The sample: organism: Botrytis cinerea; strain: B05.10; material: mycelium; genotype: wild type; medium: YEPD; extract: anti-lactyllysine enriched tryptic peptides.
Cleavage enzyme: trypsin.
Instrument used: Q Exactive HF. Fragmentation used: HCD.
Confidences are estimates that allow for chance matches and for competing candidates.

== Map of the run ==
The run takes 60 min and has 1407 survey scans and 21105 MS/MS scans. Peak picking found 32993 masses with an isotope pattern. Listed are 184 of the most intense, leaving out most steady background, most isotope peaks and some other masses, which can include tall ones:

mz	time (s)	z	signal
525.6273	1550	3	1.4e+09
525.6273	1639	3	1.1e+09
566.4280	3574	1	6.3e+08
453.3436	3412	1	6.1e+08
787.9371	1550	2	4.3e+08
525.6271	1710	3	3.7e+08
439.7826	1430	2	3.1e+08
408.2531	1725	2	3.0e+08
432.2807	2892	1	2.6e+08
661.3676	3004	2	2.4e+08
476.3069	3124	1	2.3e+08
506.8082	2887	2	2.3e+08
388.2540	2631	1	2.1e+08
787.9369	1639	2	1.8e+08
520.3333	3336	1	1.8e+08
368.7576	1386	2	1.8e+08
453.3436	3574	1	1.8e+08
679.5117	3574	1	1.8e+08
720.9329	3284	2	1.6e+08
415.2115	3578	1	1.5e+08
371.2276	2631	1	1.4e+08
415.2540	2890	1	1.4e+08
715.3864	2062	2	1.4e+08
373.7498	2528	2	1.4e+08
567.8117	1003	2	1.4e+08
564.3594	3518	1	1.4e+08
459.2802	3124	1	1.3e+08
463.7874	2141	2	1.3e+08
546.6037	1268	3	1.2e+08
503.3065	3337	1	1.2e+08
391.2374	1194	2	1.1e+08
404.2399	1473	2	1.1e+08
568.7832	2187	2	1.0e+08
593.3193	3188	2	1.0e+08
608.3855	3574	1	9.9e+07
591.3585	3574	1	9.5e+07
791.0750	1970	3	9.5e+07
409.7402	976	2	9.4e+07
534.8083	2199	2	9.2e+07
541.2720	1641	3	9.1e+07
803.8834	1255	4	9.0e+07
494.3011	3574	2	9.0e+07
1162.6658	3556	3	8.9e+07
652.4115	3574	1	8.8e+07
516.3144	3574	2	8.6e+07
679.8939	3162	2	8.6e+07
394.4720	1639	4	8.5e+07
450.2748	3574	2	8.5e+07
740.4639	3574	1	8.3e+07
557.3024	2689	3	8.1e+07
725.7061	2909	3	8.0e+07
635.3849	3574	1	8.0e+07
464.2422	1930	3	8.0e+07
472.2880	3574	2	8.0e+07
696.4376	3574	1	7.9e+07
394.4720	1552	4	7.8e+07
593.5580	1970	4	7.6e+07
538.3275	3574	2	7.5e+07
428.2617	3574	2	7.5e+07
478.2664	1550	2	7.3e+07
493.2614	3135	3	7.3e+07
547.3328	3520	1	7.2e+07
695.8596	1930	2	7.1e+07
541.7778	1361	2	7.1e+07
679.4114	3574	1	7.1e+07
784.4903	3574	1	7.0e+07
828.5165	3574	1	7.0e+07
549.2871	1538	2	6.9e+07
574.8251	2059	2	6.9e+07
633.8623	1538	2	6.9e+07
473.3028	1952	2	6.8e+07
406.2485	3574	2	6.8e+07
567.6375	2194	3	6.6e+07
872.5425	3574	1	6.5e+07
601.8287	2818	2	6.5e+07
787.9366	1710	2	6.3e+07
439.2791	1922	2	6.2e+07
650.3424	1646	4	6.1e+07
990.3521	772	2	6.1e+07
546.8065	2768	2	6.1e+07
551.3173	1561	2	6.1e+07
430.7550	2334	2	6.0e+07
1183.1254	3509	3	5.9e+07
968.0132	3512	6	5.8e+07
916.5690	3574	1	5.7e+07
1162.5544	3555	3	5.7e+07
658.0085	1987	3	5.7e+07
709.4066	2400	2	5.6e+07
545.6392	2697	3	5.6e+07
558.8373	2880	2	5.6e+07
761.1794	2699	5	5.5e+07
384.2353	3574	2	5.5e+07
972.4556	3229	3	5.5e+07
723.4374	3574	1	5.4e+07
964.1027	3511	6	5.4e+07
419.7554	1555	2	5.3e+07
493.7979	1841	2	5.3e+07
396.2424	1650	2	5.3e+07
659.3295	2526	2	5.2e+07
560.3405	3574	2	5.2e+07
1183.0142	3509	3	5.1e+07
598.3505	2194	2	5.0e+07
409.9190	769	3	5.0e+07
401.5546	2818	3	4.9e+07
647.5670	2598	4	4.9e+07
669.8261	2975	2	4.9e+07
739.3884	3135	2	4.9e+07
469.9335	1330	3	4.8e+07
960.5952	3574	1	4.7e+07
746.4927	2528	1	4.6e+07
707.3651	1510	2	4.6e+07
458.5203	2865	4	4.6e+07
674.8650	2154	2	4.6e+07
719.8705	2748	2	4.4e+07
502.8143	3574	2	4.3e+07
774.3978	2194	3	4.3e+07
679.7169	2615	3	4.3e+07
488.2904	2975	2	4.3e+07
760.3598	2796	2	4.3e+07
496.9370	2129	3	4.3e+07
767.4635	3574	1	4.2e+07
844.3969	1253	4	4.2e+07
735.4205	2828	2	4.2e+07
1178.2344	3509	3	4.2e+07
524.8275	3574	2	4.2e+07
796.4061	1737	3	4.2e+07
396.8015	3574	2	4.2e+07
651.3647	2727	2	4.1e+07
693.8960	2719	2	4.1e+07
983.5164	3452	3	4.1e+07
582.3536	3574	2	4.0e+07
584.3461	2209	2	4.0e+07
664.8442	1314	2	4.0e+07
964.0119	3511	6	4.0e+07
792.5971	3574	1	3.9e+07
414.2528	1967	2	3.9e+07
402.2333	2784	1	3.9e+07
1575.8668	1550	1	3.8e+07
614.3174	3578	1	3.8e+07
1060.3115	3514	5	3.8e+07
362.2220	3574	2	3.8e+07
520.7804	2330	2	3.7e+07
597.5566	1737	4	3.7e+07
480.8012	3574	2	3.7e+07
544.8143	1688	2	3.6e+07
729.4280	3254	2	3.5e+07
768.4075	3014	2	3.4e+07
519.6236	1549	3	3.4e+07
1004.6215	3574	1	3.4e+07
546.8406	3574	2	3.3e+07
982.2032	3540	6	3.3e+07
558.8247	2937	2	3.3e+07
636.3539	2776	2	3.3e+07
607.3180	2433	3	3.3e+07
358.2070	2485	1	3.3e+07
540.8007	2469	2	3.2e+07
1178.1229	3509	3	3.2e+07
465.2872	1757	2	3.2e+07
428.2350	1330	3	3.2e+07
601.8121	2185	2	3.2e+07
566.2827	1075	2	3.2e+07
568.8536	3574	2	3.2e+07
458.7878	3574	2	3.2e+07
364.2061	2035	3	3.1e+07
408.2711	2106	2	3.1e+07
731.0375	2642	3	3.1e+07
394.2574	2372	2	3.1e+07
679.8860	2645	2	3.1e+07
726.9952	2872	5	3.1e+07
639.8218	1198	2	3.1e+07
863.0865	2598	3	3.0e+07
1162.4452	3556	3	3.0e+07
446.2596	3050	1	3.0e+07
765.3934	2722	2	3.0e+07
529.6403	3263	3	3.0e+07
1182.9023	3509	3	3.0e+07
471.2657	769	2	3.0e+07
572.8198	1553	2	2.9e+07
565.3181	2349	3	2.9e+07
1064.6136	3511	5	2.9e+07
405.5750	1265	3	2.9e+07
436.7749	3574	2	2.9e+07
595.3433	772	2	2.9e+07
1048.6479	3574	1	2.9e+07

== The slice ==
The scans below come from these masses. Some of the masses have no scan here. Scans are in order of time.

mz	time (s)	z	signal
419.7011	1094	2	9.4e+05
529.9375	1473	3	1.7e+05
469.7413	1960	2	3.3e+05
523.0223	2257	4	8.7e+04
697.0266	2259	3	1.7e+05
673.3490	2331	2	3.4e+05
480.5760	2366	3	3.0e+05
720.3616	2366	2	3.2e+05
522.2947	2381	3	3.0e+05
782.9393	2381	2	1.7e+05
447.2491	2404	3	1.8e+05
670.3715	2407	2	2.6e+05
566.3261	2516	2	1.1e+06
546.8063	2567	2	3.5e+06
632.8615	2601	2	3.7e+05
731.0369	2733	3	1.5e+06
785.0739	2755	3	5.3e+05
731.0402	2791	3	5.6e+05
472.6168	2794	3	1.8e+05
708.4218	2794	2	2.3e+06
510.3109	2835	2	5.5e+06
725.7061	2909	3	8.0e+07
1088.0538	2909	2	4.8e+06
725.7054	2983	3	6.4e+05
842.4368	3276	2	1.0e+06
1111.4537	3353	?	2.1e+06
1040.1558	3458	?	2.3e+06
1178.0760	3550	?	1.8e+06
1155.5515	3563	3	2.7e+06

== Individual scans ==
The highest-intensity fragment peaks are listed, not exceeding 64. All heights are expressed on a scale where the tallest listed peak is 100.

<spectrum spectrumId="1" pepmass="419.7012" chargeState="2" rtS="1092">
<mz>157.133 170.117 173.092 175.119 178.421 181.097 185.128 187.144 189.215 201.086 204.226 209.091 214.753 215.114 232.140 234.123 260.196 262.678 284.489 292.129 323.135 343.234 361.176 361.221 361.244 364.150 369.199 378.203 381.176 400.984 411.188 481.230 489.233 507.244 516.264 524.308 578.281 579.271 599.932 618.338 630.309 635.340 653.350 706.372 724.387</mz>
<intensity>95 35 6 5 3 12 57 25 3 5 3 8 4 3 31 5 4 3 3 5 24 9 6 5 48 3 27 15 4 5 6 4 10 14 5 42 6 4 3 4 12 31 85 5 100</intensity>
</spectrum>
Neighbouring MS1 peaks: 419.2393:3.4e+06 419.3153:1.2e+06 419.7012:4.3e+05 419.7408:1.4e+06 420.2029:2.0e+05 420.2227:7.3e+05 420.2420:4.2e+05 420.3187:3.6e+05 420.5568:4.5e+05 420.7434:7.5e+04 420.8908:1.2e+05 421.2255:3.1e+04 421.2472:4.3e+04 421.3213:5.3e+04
Annotation:
ion	m/z
y2+	232.140
y3+	369.199
b3+	323.135
y5+	630.309
a2+	181.097
b2+	209.091
parent-NH3++	411.188
y1+	175.119
y4+	516.264
y2-NH3+	215.114
Match: (pyro)-QPNFHGR
Confidence: 99%
Lower-ranked matches: n/a

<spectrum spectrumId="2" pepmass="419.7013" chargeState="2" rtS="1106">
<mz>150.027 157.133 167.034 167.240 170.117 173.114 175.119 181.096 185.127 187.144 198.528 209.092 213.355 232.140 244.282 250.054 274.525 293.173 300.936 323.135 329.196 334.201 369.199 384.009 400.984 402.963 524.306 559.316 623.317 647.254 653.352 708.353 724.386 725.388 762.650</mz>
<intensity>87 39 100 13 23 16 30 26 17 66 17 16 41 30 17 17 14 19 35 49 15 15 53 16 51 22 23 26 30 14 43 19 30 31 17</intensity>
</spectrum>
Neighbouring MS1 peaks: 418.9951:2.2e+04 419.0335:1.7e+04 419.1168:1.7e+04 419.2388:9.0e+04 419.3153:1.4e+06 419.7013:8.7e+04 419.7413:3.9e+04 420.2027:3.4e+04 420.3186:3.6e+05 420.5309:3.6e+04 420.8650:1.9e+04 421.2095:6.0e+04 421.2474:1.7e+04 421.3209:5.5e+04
Same precursor as scan 1 and at about the same time. Shared peaks include scan 1's b2+, b3+, y1+, y2+ and y3+.
Annotation:
ion	m/z
y3+	369.199
b3+	323.135
y1+	175.119
y2+	232.140
a2+	181.096
b2+	209.092
b6-NH3+	647.254
Match: (pyro)-QPNFHGR
Confidence: 95%
Lower-ranked matches: n/a

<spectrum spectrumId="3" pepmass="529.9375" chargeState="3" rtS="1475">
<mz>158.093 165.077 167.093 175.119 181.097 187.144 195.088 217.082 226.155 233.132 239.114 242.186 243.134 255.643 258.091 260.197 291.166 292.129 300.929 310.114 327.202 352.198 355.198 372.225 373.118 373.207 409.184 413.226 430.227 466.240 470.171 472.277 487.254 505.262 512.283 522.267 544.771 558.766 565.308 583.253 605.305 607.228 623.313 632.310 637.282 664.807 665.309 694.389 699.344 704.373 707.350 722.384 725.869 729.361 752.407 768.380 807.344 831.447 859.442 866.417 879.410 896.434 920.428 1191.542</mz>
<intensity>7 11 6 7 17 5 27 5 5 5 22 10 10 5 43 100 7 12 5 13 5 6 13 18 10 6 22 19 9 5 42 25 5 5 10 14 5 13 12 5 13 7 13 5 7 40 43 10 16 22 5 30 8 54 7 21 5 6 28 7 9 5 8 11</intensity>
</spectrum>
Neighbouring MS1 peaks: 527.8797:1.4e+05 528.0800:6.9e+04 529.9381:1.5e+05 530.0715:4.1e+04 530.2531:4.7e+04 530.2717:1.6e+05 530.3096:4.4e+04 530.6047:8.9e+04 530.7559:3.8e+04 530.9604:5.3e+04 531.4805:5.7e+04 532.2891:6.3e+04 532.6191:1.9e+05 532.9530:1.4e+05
Annotation:
ion	m/z
y2+	260.197
y6+	729.361
int(PC(cam))	258.091
b12++ iso1	665.309
int(PC(cam)PD)	470.171
b12++	664.807
b7+	722.384
b8+	859.442
b2+	195.088
y4+	472.277
b7-H2O+	704.373
b4+	409.184
b5+	522.267
b3+	310.114
b6-H2O+	605.305
b10++	558.766
b6+	623.313
y2-H2O+	242.186
int(C(cam)PD)	373.118
a7+	694.389
b8++	430.227
y13++	725.869
y7+	866.417
a8+	831.447
a2+	167.093
y5+	632.310
int(PC(cam)PDI)	583.253
Match: HGDVITVHPC(cam)PDIK
Confidence: 99%
Lower-ranked matches: n/a

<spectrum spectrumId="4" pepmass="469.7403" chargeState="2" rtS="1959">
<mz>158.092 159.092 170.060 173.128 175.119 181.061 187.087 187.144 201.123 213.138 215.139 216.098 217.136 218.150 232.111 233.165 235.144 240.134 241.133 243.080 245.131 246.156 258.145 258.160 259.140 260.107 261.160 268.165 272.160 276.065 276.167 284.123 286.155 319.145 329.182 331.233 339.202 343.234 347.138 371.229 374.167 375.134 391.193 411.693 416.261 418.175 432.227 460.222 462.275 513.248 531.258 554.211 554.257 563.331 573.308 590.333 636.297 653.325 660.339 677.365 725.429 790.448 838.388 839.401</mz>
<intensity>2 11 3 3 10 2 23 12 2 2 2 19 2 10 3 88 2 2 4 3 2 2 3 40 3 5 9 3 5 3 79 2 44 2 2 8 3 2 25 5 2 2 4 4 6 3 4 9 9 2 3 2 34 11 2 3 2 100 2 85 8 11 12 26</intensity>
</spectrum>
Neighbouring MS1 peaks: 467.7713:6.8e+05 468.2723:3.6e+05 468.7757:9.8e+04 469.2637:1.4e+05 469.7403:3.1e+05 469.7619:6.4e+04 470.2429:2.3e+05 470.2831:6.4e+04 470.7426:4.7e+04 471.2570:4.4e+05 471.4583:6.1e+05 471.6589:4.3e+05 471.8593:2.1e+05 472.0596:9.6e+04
Annotation:
ion	m/z
y5+	653.325
y2+	276.167
b2+	286.155
a2+	258.160
y4+	554.257
y6+	839.401
immonium W	159.092
y1+	175.119
y3+	391.193
y6-NH3++	411.693
y2-NH3+	259.140
y3-NH3+	374.167
y5-NH3+	636.297
y1-NH3+	158.092
Match: VWVYDTR
Confidence: 99%
Lower-ranked matches: n/a

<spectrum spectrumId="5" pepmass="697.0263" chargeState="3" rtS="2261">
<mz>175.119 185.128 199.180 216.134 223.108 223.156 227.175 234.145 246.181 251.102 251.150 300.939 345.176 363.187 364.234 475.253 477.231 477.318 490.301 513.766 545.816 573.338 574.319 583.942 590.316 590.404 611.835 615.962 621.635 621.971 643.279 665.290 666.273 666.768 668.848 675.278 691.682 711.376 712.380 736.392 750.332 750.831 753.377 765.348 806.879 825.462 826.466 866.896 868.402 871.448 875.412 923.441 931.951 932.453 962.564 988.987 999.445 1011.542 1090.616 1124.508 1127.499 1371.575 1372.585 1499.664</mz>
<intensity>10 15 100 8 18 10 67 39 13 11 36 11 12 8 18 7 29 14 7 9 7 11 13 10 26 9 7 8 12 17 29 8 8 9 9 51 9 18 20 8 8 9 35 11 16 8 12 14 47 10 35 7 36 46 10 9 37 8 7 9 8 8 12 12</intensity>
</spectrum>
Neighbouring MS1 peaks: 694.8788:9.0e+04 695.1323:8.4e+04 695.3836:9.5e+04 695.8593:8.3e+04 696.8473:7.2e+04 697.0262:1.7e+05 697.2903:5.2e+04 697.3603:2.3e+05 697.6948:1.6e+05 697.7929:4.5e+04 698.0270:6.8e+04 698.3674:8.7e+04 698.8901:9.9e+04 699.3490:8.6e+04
Annotation:
ion	m/z
a2+	199.180
b2+	227.175
y7+	868.402
y15++ iso1	932.453
y2+	234.145
y8+	999.445
int(LH)	251.150
y15++	931.951
y6+	753.377
y14++	875.412
y4+	477.231
y5+	590.316
int(ILH)	364.234
y15+++ iso1	621.971
y13++	806.879
y14-NH3++	866.896
b4+	477.318
y15+++	621.635
y11+ iso1	1372.585
y3-H2O+	345.176
y12+	1499.664
int(LH-CO)	223.156
y14+++	583.942
b8+	962.564
y12++ iso1	750.831
b11++	668.848
b5+	590.404
y9+	1127.499
y12++	750.332
y2-H2O+	216.134
y3+	363.187
y11+	1371.575
y15-NH3++	923.441
b9++	545.816
b9+	1090.616
Match: IILHLKDEQMDYLNESK
Confidence: 99%
Lower-ranked matches: n/a

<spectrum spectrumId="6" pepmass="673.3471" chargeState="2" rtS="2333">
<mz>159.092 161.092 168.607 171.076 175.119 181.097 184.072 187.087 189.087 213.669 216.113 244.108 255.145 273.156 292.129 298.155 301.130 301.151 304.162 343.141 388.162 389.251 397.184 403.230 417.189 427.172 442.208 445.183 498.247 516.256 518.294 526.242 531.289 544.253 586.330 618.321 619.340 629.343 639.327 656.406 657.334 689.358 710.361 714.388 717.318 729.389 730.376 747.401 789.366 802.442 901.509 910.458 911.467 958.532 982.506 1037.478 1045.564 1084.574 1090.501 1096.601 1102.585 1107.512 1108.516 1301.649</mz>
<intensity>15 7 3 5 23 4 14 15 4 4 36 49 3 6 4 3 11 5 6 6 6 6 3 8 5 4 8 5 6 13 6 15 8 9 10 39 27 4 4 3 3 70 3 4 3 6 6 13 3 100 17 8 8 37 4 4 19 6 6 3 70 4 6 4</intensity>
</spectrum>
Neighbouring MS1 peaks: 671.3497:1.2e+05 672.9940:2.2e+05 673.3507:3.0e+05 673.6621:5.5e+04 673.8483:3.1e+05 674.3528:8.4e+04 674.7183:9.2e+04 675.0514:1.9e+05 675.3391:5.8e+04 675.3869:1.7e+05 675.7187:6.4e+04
Annotation:
ion	m/z
y7+	802.442
y6+	689.358
y11+	1102.585
b2+	244.108
y5+	618.321
y9+	958.532
a2+	216.113
y1+	175.119
y10+	1045.564
y8+	901.509
immonium W	159.092
b6-H2O+	526.242
a6+	516.256
b3+	301.130
b6+	544.253
y4+	531.289
y3+	403.230
b4+	388.162
y11-H2O+	1084.574
y2+	304.162
b5+	445.183
a5+	417.189
int(GSGV)	301.151
b7-H2O+	639.327
b5-H2O+	427.172
a7+	629.343
b8-H2O+	710.361
b7+	657.334
Match: GWGSGVLASQVER
Confidence: 99%
Lower-ranked matches: n/a

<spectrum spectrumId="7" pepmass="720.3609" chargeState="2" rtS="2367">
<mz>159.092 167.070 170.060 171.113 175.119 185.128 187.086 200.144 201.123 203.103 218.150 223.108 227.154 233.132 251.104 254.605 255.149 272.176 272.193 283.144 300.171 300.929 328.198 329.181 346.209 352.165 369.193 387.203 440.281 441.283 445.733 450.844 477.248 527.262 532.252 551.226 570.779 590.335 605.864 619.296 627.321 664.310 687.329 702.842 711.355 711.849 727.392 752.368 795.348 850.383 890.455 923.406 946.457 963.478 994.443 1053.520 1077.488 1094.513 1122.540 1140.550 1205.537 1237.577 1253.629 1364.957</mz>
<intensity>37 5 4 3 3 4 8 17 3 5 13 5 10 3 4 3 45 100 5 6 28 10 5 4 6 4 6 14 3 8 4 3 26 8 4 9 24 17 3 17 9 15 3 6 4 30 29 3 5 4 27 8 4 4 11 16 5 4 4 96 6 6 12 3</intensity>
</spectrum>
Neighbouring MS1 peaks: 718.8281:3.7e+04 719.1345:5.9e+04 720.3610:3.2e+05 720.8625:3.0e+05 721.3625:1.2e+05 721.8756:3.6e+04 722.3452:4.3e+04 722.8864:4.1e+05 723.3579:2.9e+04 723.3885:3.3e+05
Annotation:
ion	m/z
a2+	272.176
y9+	1140.550
immonium W	159.092
parent-NH3++	711.849
y6+	727.392
b2+	300.171
y7+	890.455
y4+	477.248
y9++	570.779
y5+	590.335
y8+	1053.520
b3+	387.203
y2+	218.150
y10+	1253.629
y10++	627.321
int(SYYH)	551.226
y8++	527.262
b3-H2O+	369.193
b9-NH3+	1205.537
y3+	346.209
y3-H2O+	328.198
int(SY-CO)	223.108
y9-H2O+	1122.540
b8+	1094.513
y3-NH3+	329.181
b7+	963.478
y7++	445.733
b4-H2O+	532.252
int(SY)	251.104
parent-H2O++	711.355
b6+	850.383
y2-NH3+	201.123
Match: WLSYYHIMQAK
Confidence: 99%
Lower-ranked matches: n/a

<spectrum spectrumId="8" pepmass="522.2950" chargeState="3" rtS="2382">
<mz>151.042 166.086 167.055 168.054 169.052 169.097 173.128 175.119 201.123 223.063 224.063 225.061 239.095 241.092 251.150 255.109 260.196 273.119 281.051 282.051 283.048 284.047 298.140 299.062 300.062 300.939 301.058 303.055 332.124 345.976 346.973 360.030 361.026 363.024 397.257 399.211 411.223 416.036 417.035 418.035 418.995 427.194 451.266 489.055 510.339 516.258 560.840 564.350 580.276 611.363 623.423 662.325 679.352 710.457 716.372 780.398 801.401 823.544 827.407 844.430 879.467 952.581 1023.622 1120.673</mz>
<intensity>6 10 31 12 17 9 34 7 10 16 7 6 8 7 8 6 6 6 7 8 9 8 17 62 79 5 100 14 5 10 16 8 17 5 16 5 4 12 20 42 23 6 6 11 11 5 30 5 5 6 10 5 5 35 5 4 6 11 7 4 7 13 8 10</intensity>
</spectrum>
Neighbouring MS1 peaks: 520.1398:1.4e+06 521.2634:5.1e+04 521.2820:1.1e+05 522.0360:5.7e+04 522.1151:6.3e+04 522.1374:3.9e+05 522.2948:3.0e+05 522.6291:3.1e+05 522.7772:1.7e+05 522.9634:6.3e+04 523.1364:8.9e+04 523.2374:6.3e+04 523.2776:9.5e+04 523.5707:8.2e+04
Annotation:
ion	m/z
y6+	710.457
y10++	560.840
y3+	397.257
y8+	952.581
y7+	823.544
y4+	510.339
y5+	623.423
y10+	1120.673
y9+	1023.622
b3+	273.119
y2+	260.196
y11++	611.363
b3-H2O+	255.109
b5-H2O+	427.194
Match: GSQATPAEISLIHLK
Confidence: 99%
Lower-ranked matches: n/a

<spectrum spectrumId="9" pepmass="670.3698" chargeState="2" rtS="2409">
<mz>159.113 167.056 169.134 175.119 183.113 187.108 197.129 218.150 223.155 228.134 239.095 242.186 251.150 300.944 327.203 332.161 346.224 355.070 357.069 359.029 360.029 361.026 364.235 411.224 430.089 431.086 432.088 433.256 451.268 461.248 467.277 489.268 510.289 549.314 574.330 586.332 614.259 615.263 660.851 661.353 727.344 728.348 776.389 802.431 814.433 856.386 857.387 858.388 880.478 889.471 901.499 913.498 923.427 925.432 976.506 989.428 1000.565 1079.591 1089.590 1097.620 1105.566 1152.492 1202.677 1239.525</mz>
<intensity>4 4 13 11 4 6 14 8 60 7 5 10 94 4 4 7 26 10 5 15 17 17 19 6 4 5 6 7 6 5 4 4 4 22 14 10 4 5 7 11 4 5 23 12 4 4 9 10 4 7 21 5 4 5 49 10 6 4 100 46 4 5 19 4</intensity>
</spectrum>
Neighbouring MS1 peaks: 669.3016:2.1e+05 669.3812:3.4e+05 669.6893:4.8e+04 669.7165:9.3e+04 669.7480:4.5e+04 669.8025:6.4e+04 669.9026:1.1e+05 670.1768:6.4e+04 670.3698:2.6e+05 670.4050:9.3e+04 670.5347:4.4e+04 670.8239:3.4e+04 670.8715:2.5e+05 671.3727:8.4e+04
Annotation:
ion	m/z
y10+	1089.590
b2+	251.150
a2+	223.155
y9+	976.506
b3-H2O+	346.224
y7+	776.389
b3+	364.235
y11+	1202.677
y5+	574.330
y1+	175.119
y8+	889.471
b4-H2O+	433.256
b4+	451.268
y4+	461.248
Match: HLISISDITNAR
Confidence: 99%
Lower-ranked matches: n/a

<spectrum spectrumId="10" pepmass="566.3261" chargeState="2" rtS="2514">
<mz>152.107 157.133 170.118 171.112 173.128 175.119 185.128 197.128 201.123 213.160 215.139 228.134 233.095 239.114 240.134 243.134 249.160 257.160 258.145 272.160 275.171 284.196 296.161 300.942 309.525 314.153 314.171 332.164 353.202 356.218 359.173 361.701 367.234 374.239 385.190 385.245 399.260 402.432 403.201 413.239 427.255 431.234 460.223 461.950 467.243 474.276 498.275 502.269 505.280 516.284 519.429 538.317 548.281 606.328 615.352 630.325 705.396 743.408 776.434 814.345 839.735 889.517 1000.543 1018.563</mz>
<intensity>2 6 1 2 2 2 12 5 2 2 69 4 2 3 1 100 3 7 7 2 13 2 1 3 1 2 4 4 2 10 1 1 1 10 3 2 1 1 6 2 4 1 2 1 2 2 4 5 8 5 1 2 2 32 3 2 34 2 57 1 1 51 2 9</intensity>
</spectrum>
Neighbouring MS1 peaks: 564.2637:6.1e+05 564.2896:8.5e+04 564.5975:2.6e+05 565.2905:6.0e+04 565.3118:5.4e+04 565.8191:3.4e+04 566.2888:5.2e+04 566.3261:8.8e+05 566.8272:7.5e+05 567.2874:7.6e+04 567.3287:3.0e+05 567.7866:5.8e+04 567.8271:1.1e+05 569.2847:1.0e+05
Annotation:
ion	m/z
b2+	243.134
a2+	215.139
y7+	776.434
y8+	889.517
y6+	705.396
y5+	606.328
y2+	275.171
int(IA)	185.128
y3+	374.239
b3+	356.218
y9+	1018.563
y4+	505.280
y2-NH3+	258.145
y2-H2O+	257.160
int(IA-CO)	157.133
int(AVTM)	403.201
int(VQ)	228.134
int(VTM)	332.164
b4+	427.255
int(EIA)	314.171
int(IAV)	284.196
int(TM)	233.095
int(VTM-H2O)	314.153
y9-H2O+	1000.543
int(AVT)	272.160
int(EIAV)	413.239
y6++	353.202
int(TMVQ)	460.223
int(AV)	171.112
int(VT)	201.123
int(IAVT)	385.245
int(VT-CO)	173.128
int(MVQ)	359.173
int(EIA-H2O)	296.161
a4+	399.260
int(VTMV)	431.234
Match: LEIAVTMVQK
Confidence: 99%
Lower-ranked matches: n/a

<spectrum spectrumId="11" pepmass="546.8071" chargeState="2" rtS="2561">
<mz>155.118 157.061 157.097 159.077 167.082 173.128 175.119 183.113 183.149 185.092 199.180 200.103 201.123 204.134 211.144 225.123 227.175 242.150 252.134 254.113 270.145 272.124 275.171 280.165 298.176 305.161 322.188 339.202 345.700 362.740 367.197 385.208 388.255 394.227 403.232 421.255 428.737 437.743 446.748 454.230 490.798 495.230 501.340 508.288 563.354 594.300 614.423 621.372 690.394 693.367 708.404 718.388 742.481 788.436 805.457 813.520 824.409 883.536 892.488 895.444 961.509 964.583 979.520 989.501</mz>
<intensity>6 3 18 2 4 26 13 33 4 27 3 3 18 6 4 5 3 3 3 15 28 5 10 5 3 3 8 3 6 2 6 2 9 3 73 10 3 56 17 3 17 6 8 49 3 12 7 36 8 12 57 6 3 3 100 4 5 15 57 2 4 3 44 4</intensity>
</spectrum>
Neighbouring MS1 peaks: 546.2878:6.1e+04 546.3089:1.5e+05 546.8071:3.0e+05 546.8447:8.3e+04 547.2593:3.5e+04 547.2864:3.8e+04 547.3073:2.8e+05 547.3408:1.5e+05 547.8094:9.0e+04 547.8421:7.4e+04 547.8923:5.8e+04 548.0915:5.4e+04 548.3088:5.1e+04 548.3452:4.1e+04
Annotation:
ion	m/z
y7+	805.457
y7++	403.232
y6+	708.404
y8+	892.488
y8-H2O++	437.743
y4+	508.288
y9+	979.520
y5+	621.372
b2-H2O+	183.113
b3-H2O+	270.145
int(SP)	185.092
a2+	173.128
b2+	201.123
int(SP-CO)	157.097
y8++	446.748
int(SSP-H2O)	254.113
y1+	175.119
y3+	421.255
y6-H2O+	690.394
y2+	322.188
b4-H2O+	367.197
y6-H2O++	345.700
int(SSP)	272.124
int(PSL-H2O)	280.165
int(SP-H2O)	167.082
y9-H2O+	961.509
y7-NH3+	788.436
y7-H2O++	394.227
int(PSL)	298.176
b5-H2O+	454.230
y2-NH3+	305.161
b4+	385.208
Match: LSSPSLSVFR
Confidence: 99%
Lower-ranked matches: n/a

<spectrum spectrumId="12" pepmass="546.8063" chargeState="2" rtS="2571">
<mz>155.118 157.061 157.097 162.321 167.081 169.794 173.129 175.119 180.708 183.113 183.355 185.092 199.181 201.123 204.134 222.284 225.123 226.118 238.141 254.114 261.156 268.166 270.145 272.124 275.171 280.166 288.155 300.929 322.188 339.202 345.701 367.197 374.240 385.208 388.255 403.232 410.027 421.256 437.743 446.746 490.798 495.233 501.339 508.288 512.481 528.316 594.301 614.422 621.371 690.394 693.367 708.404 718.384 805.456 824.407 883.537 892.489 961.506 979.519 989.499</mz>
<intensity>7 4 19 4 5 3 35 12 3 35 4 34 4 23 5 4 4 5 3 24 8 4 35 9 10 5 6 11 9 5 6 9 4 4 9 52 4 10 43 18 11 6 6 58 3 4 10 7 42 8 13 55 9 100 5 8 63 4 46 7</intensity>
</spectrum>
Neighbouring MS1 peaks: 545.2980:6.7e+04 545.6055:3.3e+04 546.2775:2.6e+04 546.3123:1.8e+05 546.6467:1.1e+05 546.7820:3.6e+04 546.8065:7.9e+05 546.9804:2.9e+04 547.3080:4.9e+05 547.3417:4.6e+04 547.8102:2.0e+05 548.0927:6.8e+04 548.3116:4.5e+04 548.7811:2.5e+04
The same precursor as scan 11 and at about the same time. Recurring here: that scan's y4+, y5+, y6+, y7+, y7++, y8+, y8++ and y9+.
Annotation:
ion	m/z
y7+	805.456
y8+	892.489
y4+	508.288
y6+	708.404
y7++	403.232
y9+	979.519
y8-H2O++	437.743
y5+	621.371
a2+	173.129
b2-H2O+	183.113
b3-H2O+	270.145
int(SP)	185.092
int(SSP-H2O)	254.114
b2+	201.123
int(SP-CO)	157.097
y8++	446.746
y1+	175.119
y3+	421.256
b4-H2O+	367.197
int(SSP)	272.124
y2+	322.188
y6-H2O+	690.394
y6-H2O++	345.701
b3+	288.155
int(SP-H2O)	167.081
b4+	385.208
y9-H2O+	961.506
Match: LSSPSLSVFR
Confidence: 99%
Lower-ranked matches: n/a

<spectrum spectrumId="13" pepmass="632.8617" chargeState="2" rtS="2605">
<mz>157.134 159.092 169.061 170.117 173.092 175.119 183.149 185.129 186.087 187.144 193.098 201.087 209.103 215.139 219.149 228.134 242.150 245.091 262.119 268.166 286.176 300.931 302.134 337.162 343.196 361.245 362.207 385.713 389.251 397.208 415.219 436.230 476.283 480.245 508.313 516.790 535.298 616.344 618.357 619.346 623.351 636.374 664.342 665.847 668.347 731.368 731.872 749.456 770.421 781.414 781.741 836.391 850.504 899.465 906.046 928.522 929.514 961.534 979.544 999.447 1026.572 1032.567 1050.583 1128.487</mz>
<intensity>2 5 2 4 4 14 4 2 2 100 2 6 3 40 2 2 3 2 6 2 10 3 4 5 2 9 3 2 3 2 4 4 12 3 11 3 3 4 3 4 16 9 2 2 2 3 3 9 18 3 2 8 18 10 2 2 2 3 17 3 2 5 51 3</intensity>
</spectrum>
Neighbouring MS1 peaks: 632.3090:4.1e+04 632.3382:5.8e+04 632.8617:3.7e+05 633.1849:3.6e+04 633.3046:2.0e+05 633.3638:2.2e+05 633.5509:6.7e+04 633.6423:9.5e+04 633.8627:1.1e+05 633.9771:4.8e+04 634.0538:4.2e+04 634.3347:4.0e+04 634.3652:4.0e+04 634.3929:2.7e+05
Annotation:
ion	m/z
a2+	187.144
y8+	1050.583
b2+	215.139
y6+	850.504
y7+	979.544
y3+	508.313
b3+	286.176
y2+	361.245
y5+	749.456
y4+	636.374
int(AE)	201.087
y8-H2O+	1032.567
int(AE-CO)	173.092
y4-NH3+	619.346
b4+	415.219
int(AET)	302.134
y7-H2O+	961.534
y4-H2O+	618.357
int(FK(hib))	362.207
int(LQ)	242.150
y8-H2O++	516.790
int(LA-CO)	157.134
int(TLQ)	343.196
b4-H2O+	397.208
int(LA)	185.129
b3-H2O+	268.166
Match: TLAETLQFK(hib)K
Confidence: 75%
Lower-ranked matches: TLAETLQFKK(hib) 10%
Same sequence; the site is what is uncertain.

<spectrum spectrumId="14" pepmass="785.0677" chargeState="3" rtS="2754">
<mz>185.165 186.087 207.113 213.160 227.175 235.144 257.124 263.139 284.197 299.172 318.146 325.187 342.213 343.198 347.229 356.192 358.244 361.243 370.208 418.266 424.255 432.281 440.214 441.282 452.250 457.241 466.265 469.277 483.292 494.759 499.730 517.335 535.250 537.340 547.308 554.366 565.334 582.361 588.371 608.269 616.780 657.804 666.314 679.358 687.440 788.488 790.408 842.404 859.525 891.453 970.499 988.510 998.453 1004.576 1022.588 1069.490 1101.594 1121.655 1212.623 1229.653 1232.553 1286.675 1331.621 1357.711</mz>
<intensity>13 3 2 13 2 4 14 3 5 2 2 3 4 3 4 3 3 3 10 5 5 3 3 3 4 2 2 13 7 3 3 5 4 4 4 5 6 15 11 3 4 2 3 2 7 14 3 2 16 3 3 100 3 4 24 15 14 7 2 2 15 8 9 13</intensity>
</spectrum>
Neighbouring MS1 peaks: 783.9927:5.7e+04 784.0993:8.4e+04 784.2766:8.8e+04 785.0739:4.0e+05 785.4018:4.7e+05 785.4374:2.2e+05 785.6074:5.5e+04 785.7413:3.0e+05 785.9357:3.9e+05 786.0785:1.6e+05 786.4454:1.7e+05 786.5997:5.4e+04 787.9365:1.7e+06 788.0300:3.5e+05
Annotation:
ion	m/z
y10+	1022.588
y9+	859.525
b10+	1069.490
b11+	1232.553
y8+	788.488
y6+	588.371
b12+	1331.621
y7+	687.440
y11+	1121.655
y5+	517.335
y4+	418.266
y3+	347.229
b10++	535.250
b11++	616.780
y10-H2O+	1004.576
b12++	666.314
b11-NH3++	608.269
b9++	499.730
y17-H2O++	891.453
b3+	343.198
b9+	998.453
b3-H2O+	325.187
b4-NH3+	440.214
b12-NH3++	657.804
b4+	457.241
Match: KVDNPNSQDAYVYATVAVATVK
Confidence: 90%
Lower-ranked matches: n/a

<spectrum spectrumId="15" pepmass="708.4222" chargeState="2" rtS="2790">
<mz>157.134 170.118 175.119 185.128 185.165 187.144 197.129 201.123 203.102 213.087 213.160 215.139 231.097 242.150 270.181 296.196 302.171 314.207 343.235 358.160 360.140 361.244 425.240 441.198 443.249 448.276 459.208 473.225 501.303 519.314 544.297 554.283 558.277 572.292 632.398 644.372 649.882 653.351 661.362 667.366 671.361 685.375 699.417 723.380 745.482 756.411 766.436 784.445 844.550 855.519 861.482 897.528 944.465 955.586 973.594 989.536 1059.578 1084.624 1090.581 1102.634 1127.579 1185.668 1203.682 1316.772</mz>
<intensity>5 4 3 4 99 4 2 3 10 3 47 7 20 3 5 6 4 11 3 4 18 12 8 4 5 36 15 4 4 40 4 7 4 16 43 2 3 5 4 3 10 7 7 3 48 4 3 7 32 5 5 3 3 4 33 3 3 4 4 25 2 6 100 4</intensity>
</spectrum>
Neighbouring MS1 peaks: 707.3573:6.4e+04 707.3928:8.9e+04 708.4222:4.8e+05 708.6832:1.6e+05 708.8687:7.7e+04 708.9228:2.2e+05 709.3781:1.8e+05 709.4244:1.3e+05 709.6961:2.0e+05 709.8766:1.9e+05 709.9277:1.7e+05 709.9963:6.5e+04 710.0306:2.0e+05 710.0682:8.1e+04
Annotation:
ion	m/z
y10+	1203.682
a2+	185.165
y6+	745.482
b2+	213.160
y5+	632.398
y4+	519.314
y3+	448.276
y8+	973.594
y7+	844.550
y9+	1102.634
int(TE)	231.097
int(TEE)	360.140
b5+	572.292
int(TEEV)	459.208
y2+	361.244
b3+	314.207
b6+	671.361
int(TE-CO)	203.102
b4-H2O+	425.240
parent-H2O++	699.417
b5-H2O+	554.283
b7+	784.445
int(IT)	215.139
b3-H2O+	296.196
y10-H2O+	1185.668
b6-H2O+	653.351
b4+	443.249
int(LA-CO)	157.134
int(ITEE)	473.225
int(IT-CO)	187.144
int(EEV)	358.160
int(SK(hib))	302.171
int(LA)	185.128
a5+	544.297
y8-H2O+	955.586
y4-H2O+	501.303
y9-H2O+	1084.624
y11+	1316.772
int(TE-H2O)	213.087
b7-H2O+	766.436
y11-H2O++	649.882
y2-H2O+	343.235
b8+	897.528
int(IT-H2O)	197.129
Match: VITEEVLLASK(hib)K
Confidence: 90%
Lower-ranked matches: n/a

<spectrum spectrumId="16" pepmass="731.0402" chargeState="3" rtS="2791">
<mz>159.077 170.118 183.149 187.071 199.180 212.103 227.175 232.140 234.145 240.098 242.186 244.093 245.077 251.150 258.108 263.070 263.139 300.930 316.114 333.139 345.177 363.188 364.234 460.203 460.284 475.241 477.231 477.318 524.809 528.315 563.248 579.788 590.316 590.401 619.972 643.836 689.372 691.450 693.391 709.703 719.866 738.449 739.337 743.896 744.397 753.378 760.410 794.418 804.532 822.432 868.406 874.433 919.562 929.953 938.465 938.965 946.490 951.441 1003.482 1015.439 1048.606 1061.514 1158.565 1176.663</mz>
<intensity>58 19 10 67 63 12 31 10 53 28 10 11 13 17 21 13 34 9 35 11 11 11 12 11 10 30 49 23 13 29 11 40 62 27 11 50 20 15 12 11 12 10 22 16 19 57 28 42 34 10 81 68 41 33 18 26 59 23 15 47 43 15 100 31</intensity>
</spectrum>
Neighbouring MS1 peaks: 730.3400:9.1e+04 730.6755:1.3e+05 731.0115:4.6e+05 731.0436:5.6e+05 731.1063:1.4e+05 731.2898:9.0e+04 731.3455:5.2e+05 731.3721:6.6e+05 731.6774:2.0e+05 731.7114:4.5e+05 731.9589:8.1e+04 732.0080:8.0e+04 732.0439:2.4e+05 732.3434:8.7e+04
Relative to scan 5, the neutral mass is about 102.04 Da heavier. Recurring here: scan 5's b4+, b5+, y2+, y3+, y4+, y5+, y6+ and y7+. Moved by the same mass, divided by the ion's charge: scan 5's b11++ to 719.866.
Annotation:
ion	m/z
y7+	868.406
a2+	199.180
y5+	590.316
y6+	753.378
y2+	234.145
y4+	477.231
y8+	1015.439
b8+	1048.606
b7+	919.562
b6+	804.532
b2+	227.175
b9+	1176.663
b5+	590.401
b4+	477.318
y8-CH4SO+	951.441
b8++	524.809
b11++	719.866
int(ILH)	364.234
y3+	363.188
y4-NH3+	460.203
parent-CH4SO+++	709.703
y9-H2O++	563.248
y3-H2O+	345.177
b7++	460.284
Match: IILHLK(hib)DEQM(ox)DYLNESK
Confidence: 90%
Lower-ranked matches: n/a

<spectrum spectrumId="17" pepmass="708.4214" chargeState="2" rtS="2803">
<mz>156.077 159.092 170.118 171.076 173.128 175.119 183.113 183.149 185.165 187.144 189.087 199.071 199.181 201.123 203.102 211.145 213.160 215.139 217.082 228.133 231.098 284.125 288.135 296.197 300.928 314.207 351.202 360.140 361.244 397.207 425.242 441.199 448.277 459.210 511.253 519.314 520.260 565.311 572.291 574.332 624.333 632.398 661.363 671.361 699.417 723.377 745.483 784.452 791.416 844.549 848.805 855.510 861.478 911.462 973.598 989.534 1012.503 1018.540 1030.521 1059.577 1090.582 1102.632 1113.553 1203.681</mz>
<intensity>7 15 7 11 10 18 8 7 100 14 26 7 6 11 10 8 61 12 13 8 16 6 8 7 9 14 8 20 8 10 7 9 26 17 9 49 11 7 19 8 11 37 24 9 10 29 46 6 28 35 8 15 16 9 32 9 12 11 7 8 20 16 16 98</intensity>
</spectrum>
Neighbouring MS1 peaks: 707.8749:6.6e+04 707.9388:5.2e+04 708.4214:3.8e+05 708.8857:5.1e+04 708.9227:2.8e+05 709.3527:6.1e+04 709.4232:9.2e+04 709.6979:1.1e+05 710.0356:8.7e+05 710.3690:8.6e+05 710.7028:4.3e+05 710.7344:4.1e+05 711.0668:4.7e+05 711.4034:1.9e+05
The same precursor as scan 15 and at about the same time. Recurring here: that scan's y3+, y4+, y5+, y6+, y7+, y8+, y9+ and y10+.
Annotation:
ion	m/z
a2+	185.165
y10+	1203.681
b2+	213.160
y4+	519.314
y6+	745.483
y5+	632.398
y7+	844.549
y8+	973.598
y3+	448.277
int(TEE)	360.140
b5+	572.291
int(TEEV)	459.210
int(TE)	231.098
y9+	1102.632
int(IT-CO)	187.144
b3+	314.207
int(IT)	215.139
parent-H2O++	699.417
int(TE-CO)	203.102
b6+	671.361
y2+	361.244
b3-H2O+	296.197
b4-H2O+	425.242
b7+	784.452
Match: VITEEVLLASK(hib)K
Confidence: 60%
Lower-ranked matches: VITEEVLLASKK(hib) 30%
Same sequence; the site is what is uncertain.

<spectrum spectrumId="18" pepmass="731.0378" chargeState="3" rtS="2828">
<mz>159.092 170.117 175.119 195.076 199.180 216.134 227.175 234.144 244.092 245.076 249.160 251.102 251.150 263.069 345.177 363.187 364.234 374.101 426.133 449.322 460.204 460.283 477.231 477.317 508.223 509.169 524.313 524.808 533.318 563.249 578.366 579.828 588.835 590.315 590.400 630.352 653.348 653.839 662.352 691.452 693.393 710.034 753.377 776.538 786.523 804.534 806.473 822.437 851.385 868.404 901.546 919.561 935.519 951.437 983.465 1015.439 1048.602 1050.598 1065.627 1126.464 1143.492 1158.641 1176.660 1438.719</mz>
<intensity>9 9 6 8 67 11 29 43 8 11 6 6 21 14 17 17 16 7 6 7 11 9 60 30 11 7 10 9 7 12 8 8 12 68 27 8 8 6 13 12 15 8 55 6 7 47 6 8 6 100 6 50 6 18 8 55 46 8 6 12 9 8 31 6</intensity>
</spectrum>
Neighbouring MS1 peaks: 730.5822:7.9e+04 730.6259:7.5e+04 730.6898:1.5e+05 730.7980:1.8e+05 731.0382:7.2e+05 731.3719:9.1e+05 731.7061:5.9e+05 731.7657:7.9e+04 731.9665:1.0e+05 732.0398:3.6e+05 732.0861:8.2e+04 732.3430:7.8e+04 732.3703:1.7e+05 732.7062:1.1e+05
Same precursor as scan 16. Recurring here: scan 16's b9+, y2+, y3+, y4+, y5+, y6+, y7+ and y8+.
Annotation:
ion	m/z
y7+	868.404
y5+	590.315
a2+	199.180
y4+	477.231
y8+	1015.439
y6+	753.377
b7+	919.561
b6+	804.534
b8+	1048.602
y2+	234.144
b9+	1176.660
b4+	477.317
b2+	227.175
b5+	590.400
int(LH)	251.150
y8-CH4SO+	951.437
y3-H2O+	345.177
y3+	363.187
int(ILH)	364.234
int(M(ox)D)	263.069
b10++	662.352
b9++	588.835
y9-H2O++	563.249
y9-NH3+	1126.464
int(DE)	245.076
y4-NH3+	460.204
y2-H2O+	216.134
y8++	508.223
b8++	524.808
y9+	1143.492
b7++	460.283
b9-H2O+	1158.641
b9-H2O++	579.828
int(LHLK(hib))	578.366
int(NE)	244.092
b10-H2O++	653.348
b6-H2O+	786.523
a4+	449.322
b10-NH3++	653.839
a6+	776.538
int(M(ox)DY)	426.133
b7-H2O+	901.546
y7-NH3+	851.385
b11+	1438.719
Match: IILHLK(hib)DEQM(ox)DYLNESK
Confidence: 90%
Lower-ranked matches: n/a

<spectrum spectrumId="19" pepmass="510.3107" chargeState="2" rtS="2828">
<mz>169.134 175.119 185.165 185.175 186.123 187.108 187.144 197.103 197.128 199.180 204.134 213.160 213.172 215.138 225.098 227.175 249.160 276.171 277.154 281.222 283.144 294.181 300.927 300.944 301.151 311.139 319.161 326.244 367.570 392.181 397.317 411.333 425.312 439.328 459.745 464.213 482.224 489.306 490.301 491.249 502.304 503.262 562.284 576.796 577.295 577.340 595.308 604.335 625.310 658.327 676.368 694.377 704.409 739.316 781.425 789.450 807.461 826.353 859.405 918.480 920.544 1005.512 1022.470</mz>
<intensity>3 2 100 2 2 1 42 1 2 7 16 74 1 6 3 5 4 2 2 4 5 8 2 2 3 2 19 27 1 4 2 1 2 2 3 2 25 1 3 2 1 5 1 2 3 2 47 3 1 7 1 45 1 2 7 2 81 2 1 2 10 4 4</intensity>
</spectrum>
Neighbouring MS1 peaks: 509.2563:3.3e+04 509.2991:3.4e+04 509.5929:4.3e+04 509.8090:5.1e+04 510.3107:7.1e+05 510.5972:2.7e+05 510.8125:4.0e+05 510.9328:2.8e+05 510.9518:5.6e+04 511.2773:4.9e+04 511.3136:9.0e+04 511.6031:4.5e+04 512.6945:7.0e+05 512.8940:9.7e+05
Annotation:
ion	m/z
a2+	185.165
y7+	807.461
b2+	213.160
y5+	595.308
y6+	694.377
b3+	326.244
y4+	482.224
y3+	319.161
y2+	204.134
y8+	920.544
int(LL-CO)	199.180
int(LL)	227.175
int(LYD)	392.181
int(LY-CO)	249.160
y3-H2O+	301.151
y5-H2O+	577.295
b4+	425.312
int(LLVL)	439.328
y7-H2O+	789.450
y2-H2O+	186.123
int(LY)	277.154
y4-H2O+	464.213
a4+	397.317
int(VLYD)	491.249
int(LVLY)	489.306
y6-H2O+	676.368
y2-NH3+	187.108
Match: VLLVLYDGK
Confidence: 99%
Lower-ranked matches: n/a

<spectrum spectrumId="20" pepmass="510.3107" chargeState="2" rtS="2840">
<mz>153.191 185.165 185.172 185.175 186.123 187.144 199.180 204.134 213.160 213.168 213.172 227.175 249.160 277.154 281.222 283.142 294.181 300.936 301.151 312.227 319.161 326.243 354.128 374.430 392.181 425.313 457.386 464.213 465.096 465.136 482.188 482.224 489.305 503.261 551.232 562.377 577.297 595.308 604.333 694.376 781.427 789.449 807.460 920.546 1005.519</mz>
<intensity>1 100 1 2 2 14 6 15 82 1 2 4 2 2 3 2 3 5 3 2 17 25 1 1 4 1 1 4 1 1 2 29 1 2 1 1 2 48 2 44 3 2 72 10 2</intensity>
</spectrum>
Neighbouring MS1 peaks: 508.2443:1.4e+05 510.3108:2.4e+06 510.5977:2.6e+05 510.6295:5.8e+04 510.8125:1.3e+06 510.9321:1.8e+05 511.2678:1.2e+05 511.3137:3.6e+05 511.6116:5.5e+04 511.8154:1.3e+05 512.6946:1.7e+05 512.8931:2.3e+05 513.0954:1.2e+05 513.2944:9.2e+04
The same precursor as scan 19 and at about the same time. Recurring here: scan 19's b4+, y2+, y3+, y4+, y5+, y6+, y7+ and y8+.
Annotation:
ion	m/z
a2+	185.165
b2+	213.160
y7+	807.460
y5+	595.308
y6+	694.376
y4+	482.224
b3+	326.243
y3+	319.161
y2+	204.134
y8+	920.546
int(LL-CO)	199.180
int(LYD)	392.181
y4-H2O+	464.213
int(LL)	227.175
y3-H2O+	301.151
y2-H2O+	186.123
y5-H2O+	577.297
int(LY-CO)	249.160
int(LY)	277.154
y7-H2O+	789.449
int(LVLY)	489.305
b4+	425.313
Match: VLLVLYDGK
Confidence: 99%
Lower-ranked matches: n/a

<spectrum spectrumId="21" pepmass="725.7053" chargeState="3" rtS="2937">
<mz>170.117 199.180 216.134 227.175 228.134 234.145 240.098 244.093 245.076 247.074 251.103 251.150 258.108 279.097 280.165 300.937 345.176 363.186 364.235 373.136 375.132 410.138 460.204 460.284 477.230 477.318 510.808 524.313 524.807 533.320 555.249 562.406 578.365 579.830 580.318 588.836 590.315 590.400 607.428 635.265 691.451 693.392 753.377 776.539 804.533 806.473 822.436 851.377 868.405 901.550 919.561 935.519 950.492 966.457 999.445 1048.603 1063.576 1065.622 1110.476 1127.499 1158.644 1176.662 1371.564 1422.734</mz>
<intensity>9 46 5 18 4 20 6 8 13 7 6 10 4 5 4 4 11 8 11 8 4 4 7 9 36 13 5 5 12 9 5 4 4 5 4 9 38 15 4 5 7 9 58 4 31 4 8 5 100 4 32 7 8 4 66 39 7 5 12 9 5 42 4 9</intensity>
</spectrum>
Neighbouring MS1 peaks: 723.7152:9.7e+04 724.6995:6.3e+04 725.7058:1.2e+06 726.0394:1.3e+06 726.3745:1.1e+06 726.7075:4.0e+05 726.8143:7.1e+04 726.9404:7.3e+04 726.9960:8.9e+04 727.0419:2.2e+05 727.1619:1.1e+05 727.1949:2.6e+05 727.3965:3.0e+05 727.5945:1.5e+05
Compared with scan 18, the neutral mass is about 16.00 Da lighter. Recurring here: scan 18's b9+, b9++, y2+, y3+, y4+, y5+, y6+ and y7+. Moved by the same mass: that scan's b11+ to 1422.734, y8+ to 999.445, y9+ to 1127.499.
Annotation:
ion	m/z
y7+	868.405
y8+	999.445
y6+	753.377
a2+	199.180
b9+	1176.662
b8+	1048.603
y5+	590.315
y4+	477.230
b7+	919.561
b6+	804.533
y2+	234.145
b2+	227.175
b5+	590.400
b4+	477.318
int(DE)	245.076
b8++	524.807
y9-NH3+	1110.476
y3-H2O+	345.176
int(ILH)	364.235
int(LH)	251.150
y9+	1127.499
b7++	460.284
b9++	588.836
b11+	1422.734
int(DEQ)	373.136
int(NE)	244.093
y3+	363.186
y4-NH3+	460.204
int(MD)	247.074
int(EQ-H2O)	240.098
int(DY-CO)	251.103
y2-H2O+	216.134
b9-H2O++	579.830
y9-H2O++	555.249
int(DY)	279.097
b9-H2O+	1158.644
y7-NH3+	851.377
int(MDY)	410.138
int(QMD)	375.132
a5+	562.406
int(EQ)	258.108
y11+	1371.564
a6+	776.539
int(LHLK(hib))	578.365
b7-H2O+	901.550
int(LN)	228.134
b9-NH3++	580.318
y15-NH3++	966.457
Match: IILHLK(hib)DEQMDYLNESK
Confidence: 90%
Lower-ranked matches: n/a

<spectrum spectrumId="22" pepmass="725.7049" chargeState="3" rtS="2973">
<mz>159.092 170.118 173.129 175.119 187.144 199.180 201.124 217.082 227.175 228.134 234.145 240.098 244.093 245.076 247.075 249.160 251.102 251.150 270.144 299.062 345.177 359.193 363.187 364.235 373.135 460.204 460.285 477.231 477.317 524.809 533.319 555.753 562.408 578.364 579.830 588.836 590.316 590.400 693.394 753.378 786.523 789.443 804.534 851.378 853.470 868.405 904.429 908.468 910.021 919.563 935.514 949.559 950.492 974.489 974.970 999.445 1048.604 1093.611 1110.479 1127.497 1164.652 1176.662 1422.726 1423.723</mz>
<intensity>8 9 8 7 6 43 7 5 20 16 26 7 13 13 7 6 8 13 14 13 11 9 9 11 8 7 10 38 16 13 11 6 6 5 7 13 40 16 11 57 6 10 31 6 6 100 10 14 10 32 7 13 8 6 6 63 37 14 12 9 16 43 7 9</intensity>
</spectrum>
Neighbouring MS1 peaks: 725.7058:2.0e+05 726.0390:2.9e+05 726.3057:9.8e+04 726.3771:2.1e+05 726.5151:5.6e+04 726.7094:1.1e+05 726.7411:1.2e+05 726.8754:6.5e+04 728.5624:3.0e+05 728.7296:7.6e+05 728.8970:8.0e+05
The same precursor as scan 21. The peaks in common include scan 21's y2+, y3+, y4+, y5+, y6+, y7+, y8+ and y9+.
Annotation:
ion	m/z
y7+	868.405
y8+	999.445
y6+	753.378
b9+	1176.662
a2+	199.180
y5+	590.316
y4+	477.231
b8+	1048.604
b7+	919.563
b6+	804.534
y2+	234.145
b2+	227.175
b4+	477.317
b5+	590.400
int(LN)	228.134
int(DE)	245.076
b8++	524.809
int(LH)	251.150
b9++	588.836
int(NE)	244.093
y9-NH3+	1110.479
int(ILH)	364.235
y3-H2O+	345.177
b7++	460.285
b11+ iso1	1423.723
y3+	363.187
y9+	1127.497
int(DEQ)	373.135
int(MD)	247.075
b9-H2O++	579.830
y4-NH3+	460.204
b11+	1422.726
y15++	974.970
b6-H2O+	786.523
a5+	562.408
y7-NH3+	851.378
int(ES)	217.082
int(LHLK(hib))	578.364
Match: IILHLK(hib)DEQMDYLNESK
Confidence: 90%
Lower-ranked matches: n/a

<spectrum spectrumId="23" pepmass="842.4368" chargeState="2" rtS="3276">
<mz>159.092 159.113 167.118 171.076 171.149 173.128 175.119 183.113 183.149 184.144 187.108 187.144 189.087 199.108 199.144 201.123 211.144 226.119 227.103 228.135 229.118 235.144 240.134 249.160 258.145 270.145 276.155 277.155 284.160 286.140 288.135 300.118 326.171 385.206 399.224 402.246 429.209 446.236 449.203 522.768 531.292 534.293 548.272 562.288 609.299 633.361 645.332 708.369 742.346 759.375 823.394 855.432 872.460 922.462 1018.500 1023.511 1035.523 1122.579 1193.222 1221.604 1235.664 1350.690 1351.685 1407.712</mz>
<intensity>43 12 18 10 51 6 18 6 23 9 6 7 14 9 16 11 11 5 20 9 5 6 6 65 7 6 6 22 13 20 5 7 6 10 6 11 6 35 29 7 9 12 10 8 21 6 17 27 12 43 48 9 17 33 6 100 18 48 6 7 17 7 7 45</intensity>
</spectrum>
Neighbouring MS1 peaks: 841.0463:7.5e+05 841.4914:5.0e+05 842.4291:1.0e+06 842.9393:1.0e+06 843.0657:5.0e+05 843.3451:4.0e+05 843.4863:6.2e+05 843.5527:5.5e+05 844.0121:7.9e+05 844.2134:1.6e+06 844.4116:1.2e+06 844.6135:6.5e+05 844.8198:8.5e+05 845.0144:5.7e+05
Annotation:
ion	m/z
y9+	1023.511
a2+	249.160
y7+	823.394
y10+	1122.579
y13+	1407.712
y4+	446.236
y8+	922.462
b4+	449.203
y6+	708.369
b2+	277.155
y5+	609.299
int(IGD)	286.140
y1+	175.119
y11+	1235.664
a5+	534.293
int(VT)	201.123
int(GDLV)	385.206
b5+	562.288
y12+ iso1	1351.685
y12+	1350.690
int(VT-H2O)	183.113
int(IGDL)	399.224
y4-NH3+	429.209
int(VT-CO)	173.128
int(DL)	229.118
Match: YIGDLVTVDVYPSSR
Confidence: 99%
Lower-ranked matches: n/a

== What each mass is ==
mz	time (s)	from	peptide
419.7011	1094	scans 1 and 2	(pyro)-QPNFHGR
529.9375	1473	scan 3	HGDVITVHPC(cam)PDIK
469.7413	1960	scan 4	VWVYDTR
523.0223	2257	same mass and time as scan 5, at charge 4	IILHLKDEQMDYLNESK
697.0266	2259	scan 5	IILHLKDEQMDYLNESK
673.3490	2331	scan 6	GWGSGVLASQVER
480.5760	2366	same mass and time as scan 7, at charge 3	WLSYYHIMQAK
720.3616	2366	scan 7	WLSYYHIMQAK
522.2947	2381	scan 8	GSQATPAEISLIHLK
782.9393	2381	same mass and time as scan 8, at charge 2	GSQATPAEISLIHLK
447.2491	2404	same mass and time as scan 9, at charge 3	HLISISDITNAR
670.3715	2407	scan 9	HLISISDITNAR
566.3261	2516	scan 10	LEIAVTMVQK
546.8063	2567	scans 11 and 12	LSSPSLSVFR
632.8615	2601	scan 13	TLAETLQFK(hib)K (site uncertain)
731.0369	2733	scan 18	IILHLK(hib)DEQM(ox)DYLNESK
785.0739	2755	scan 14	KVDNPNSQDAYVYATVAVATVK
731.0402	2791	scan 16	IILHLK(hib)DEQM(ox)DYLNESK
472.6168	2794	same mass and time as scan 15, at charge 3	VITEEVLLASK(hib)K
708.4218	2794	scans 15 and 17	VITEEVLLASK(hib)K
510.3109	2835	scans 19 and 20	VLLVLYDGK
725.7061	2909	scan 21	IILHLK(hib)DEQMDYLNESK
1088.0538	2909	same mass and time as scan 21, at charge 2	IILHLK(hib)DEQMDYLNESK
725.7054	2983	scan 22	IILHLK(hib)DEQMDYLNESK
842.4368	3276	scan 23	YIGDLVTVDVYPSSR
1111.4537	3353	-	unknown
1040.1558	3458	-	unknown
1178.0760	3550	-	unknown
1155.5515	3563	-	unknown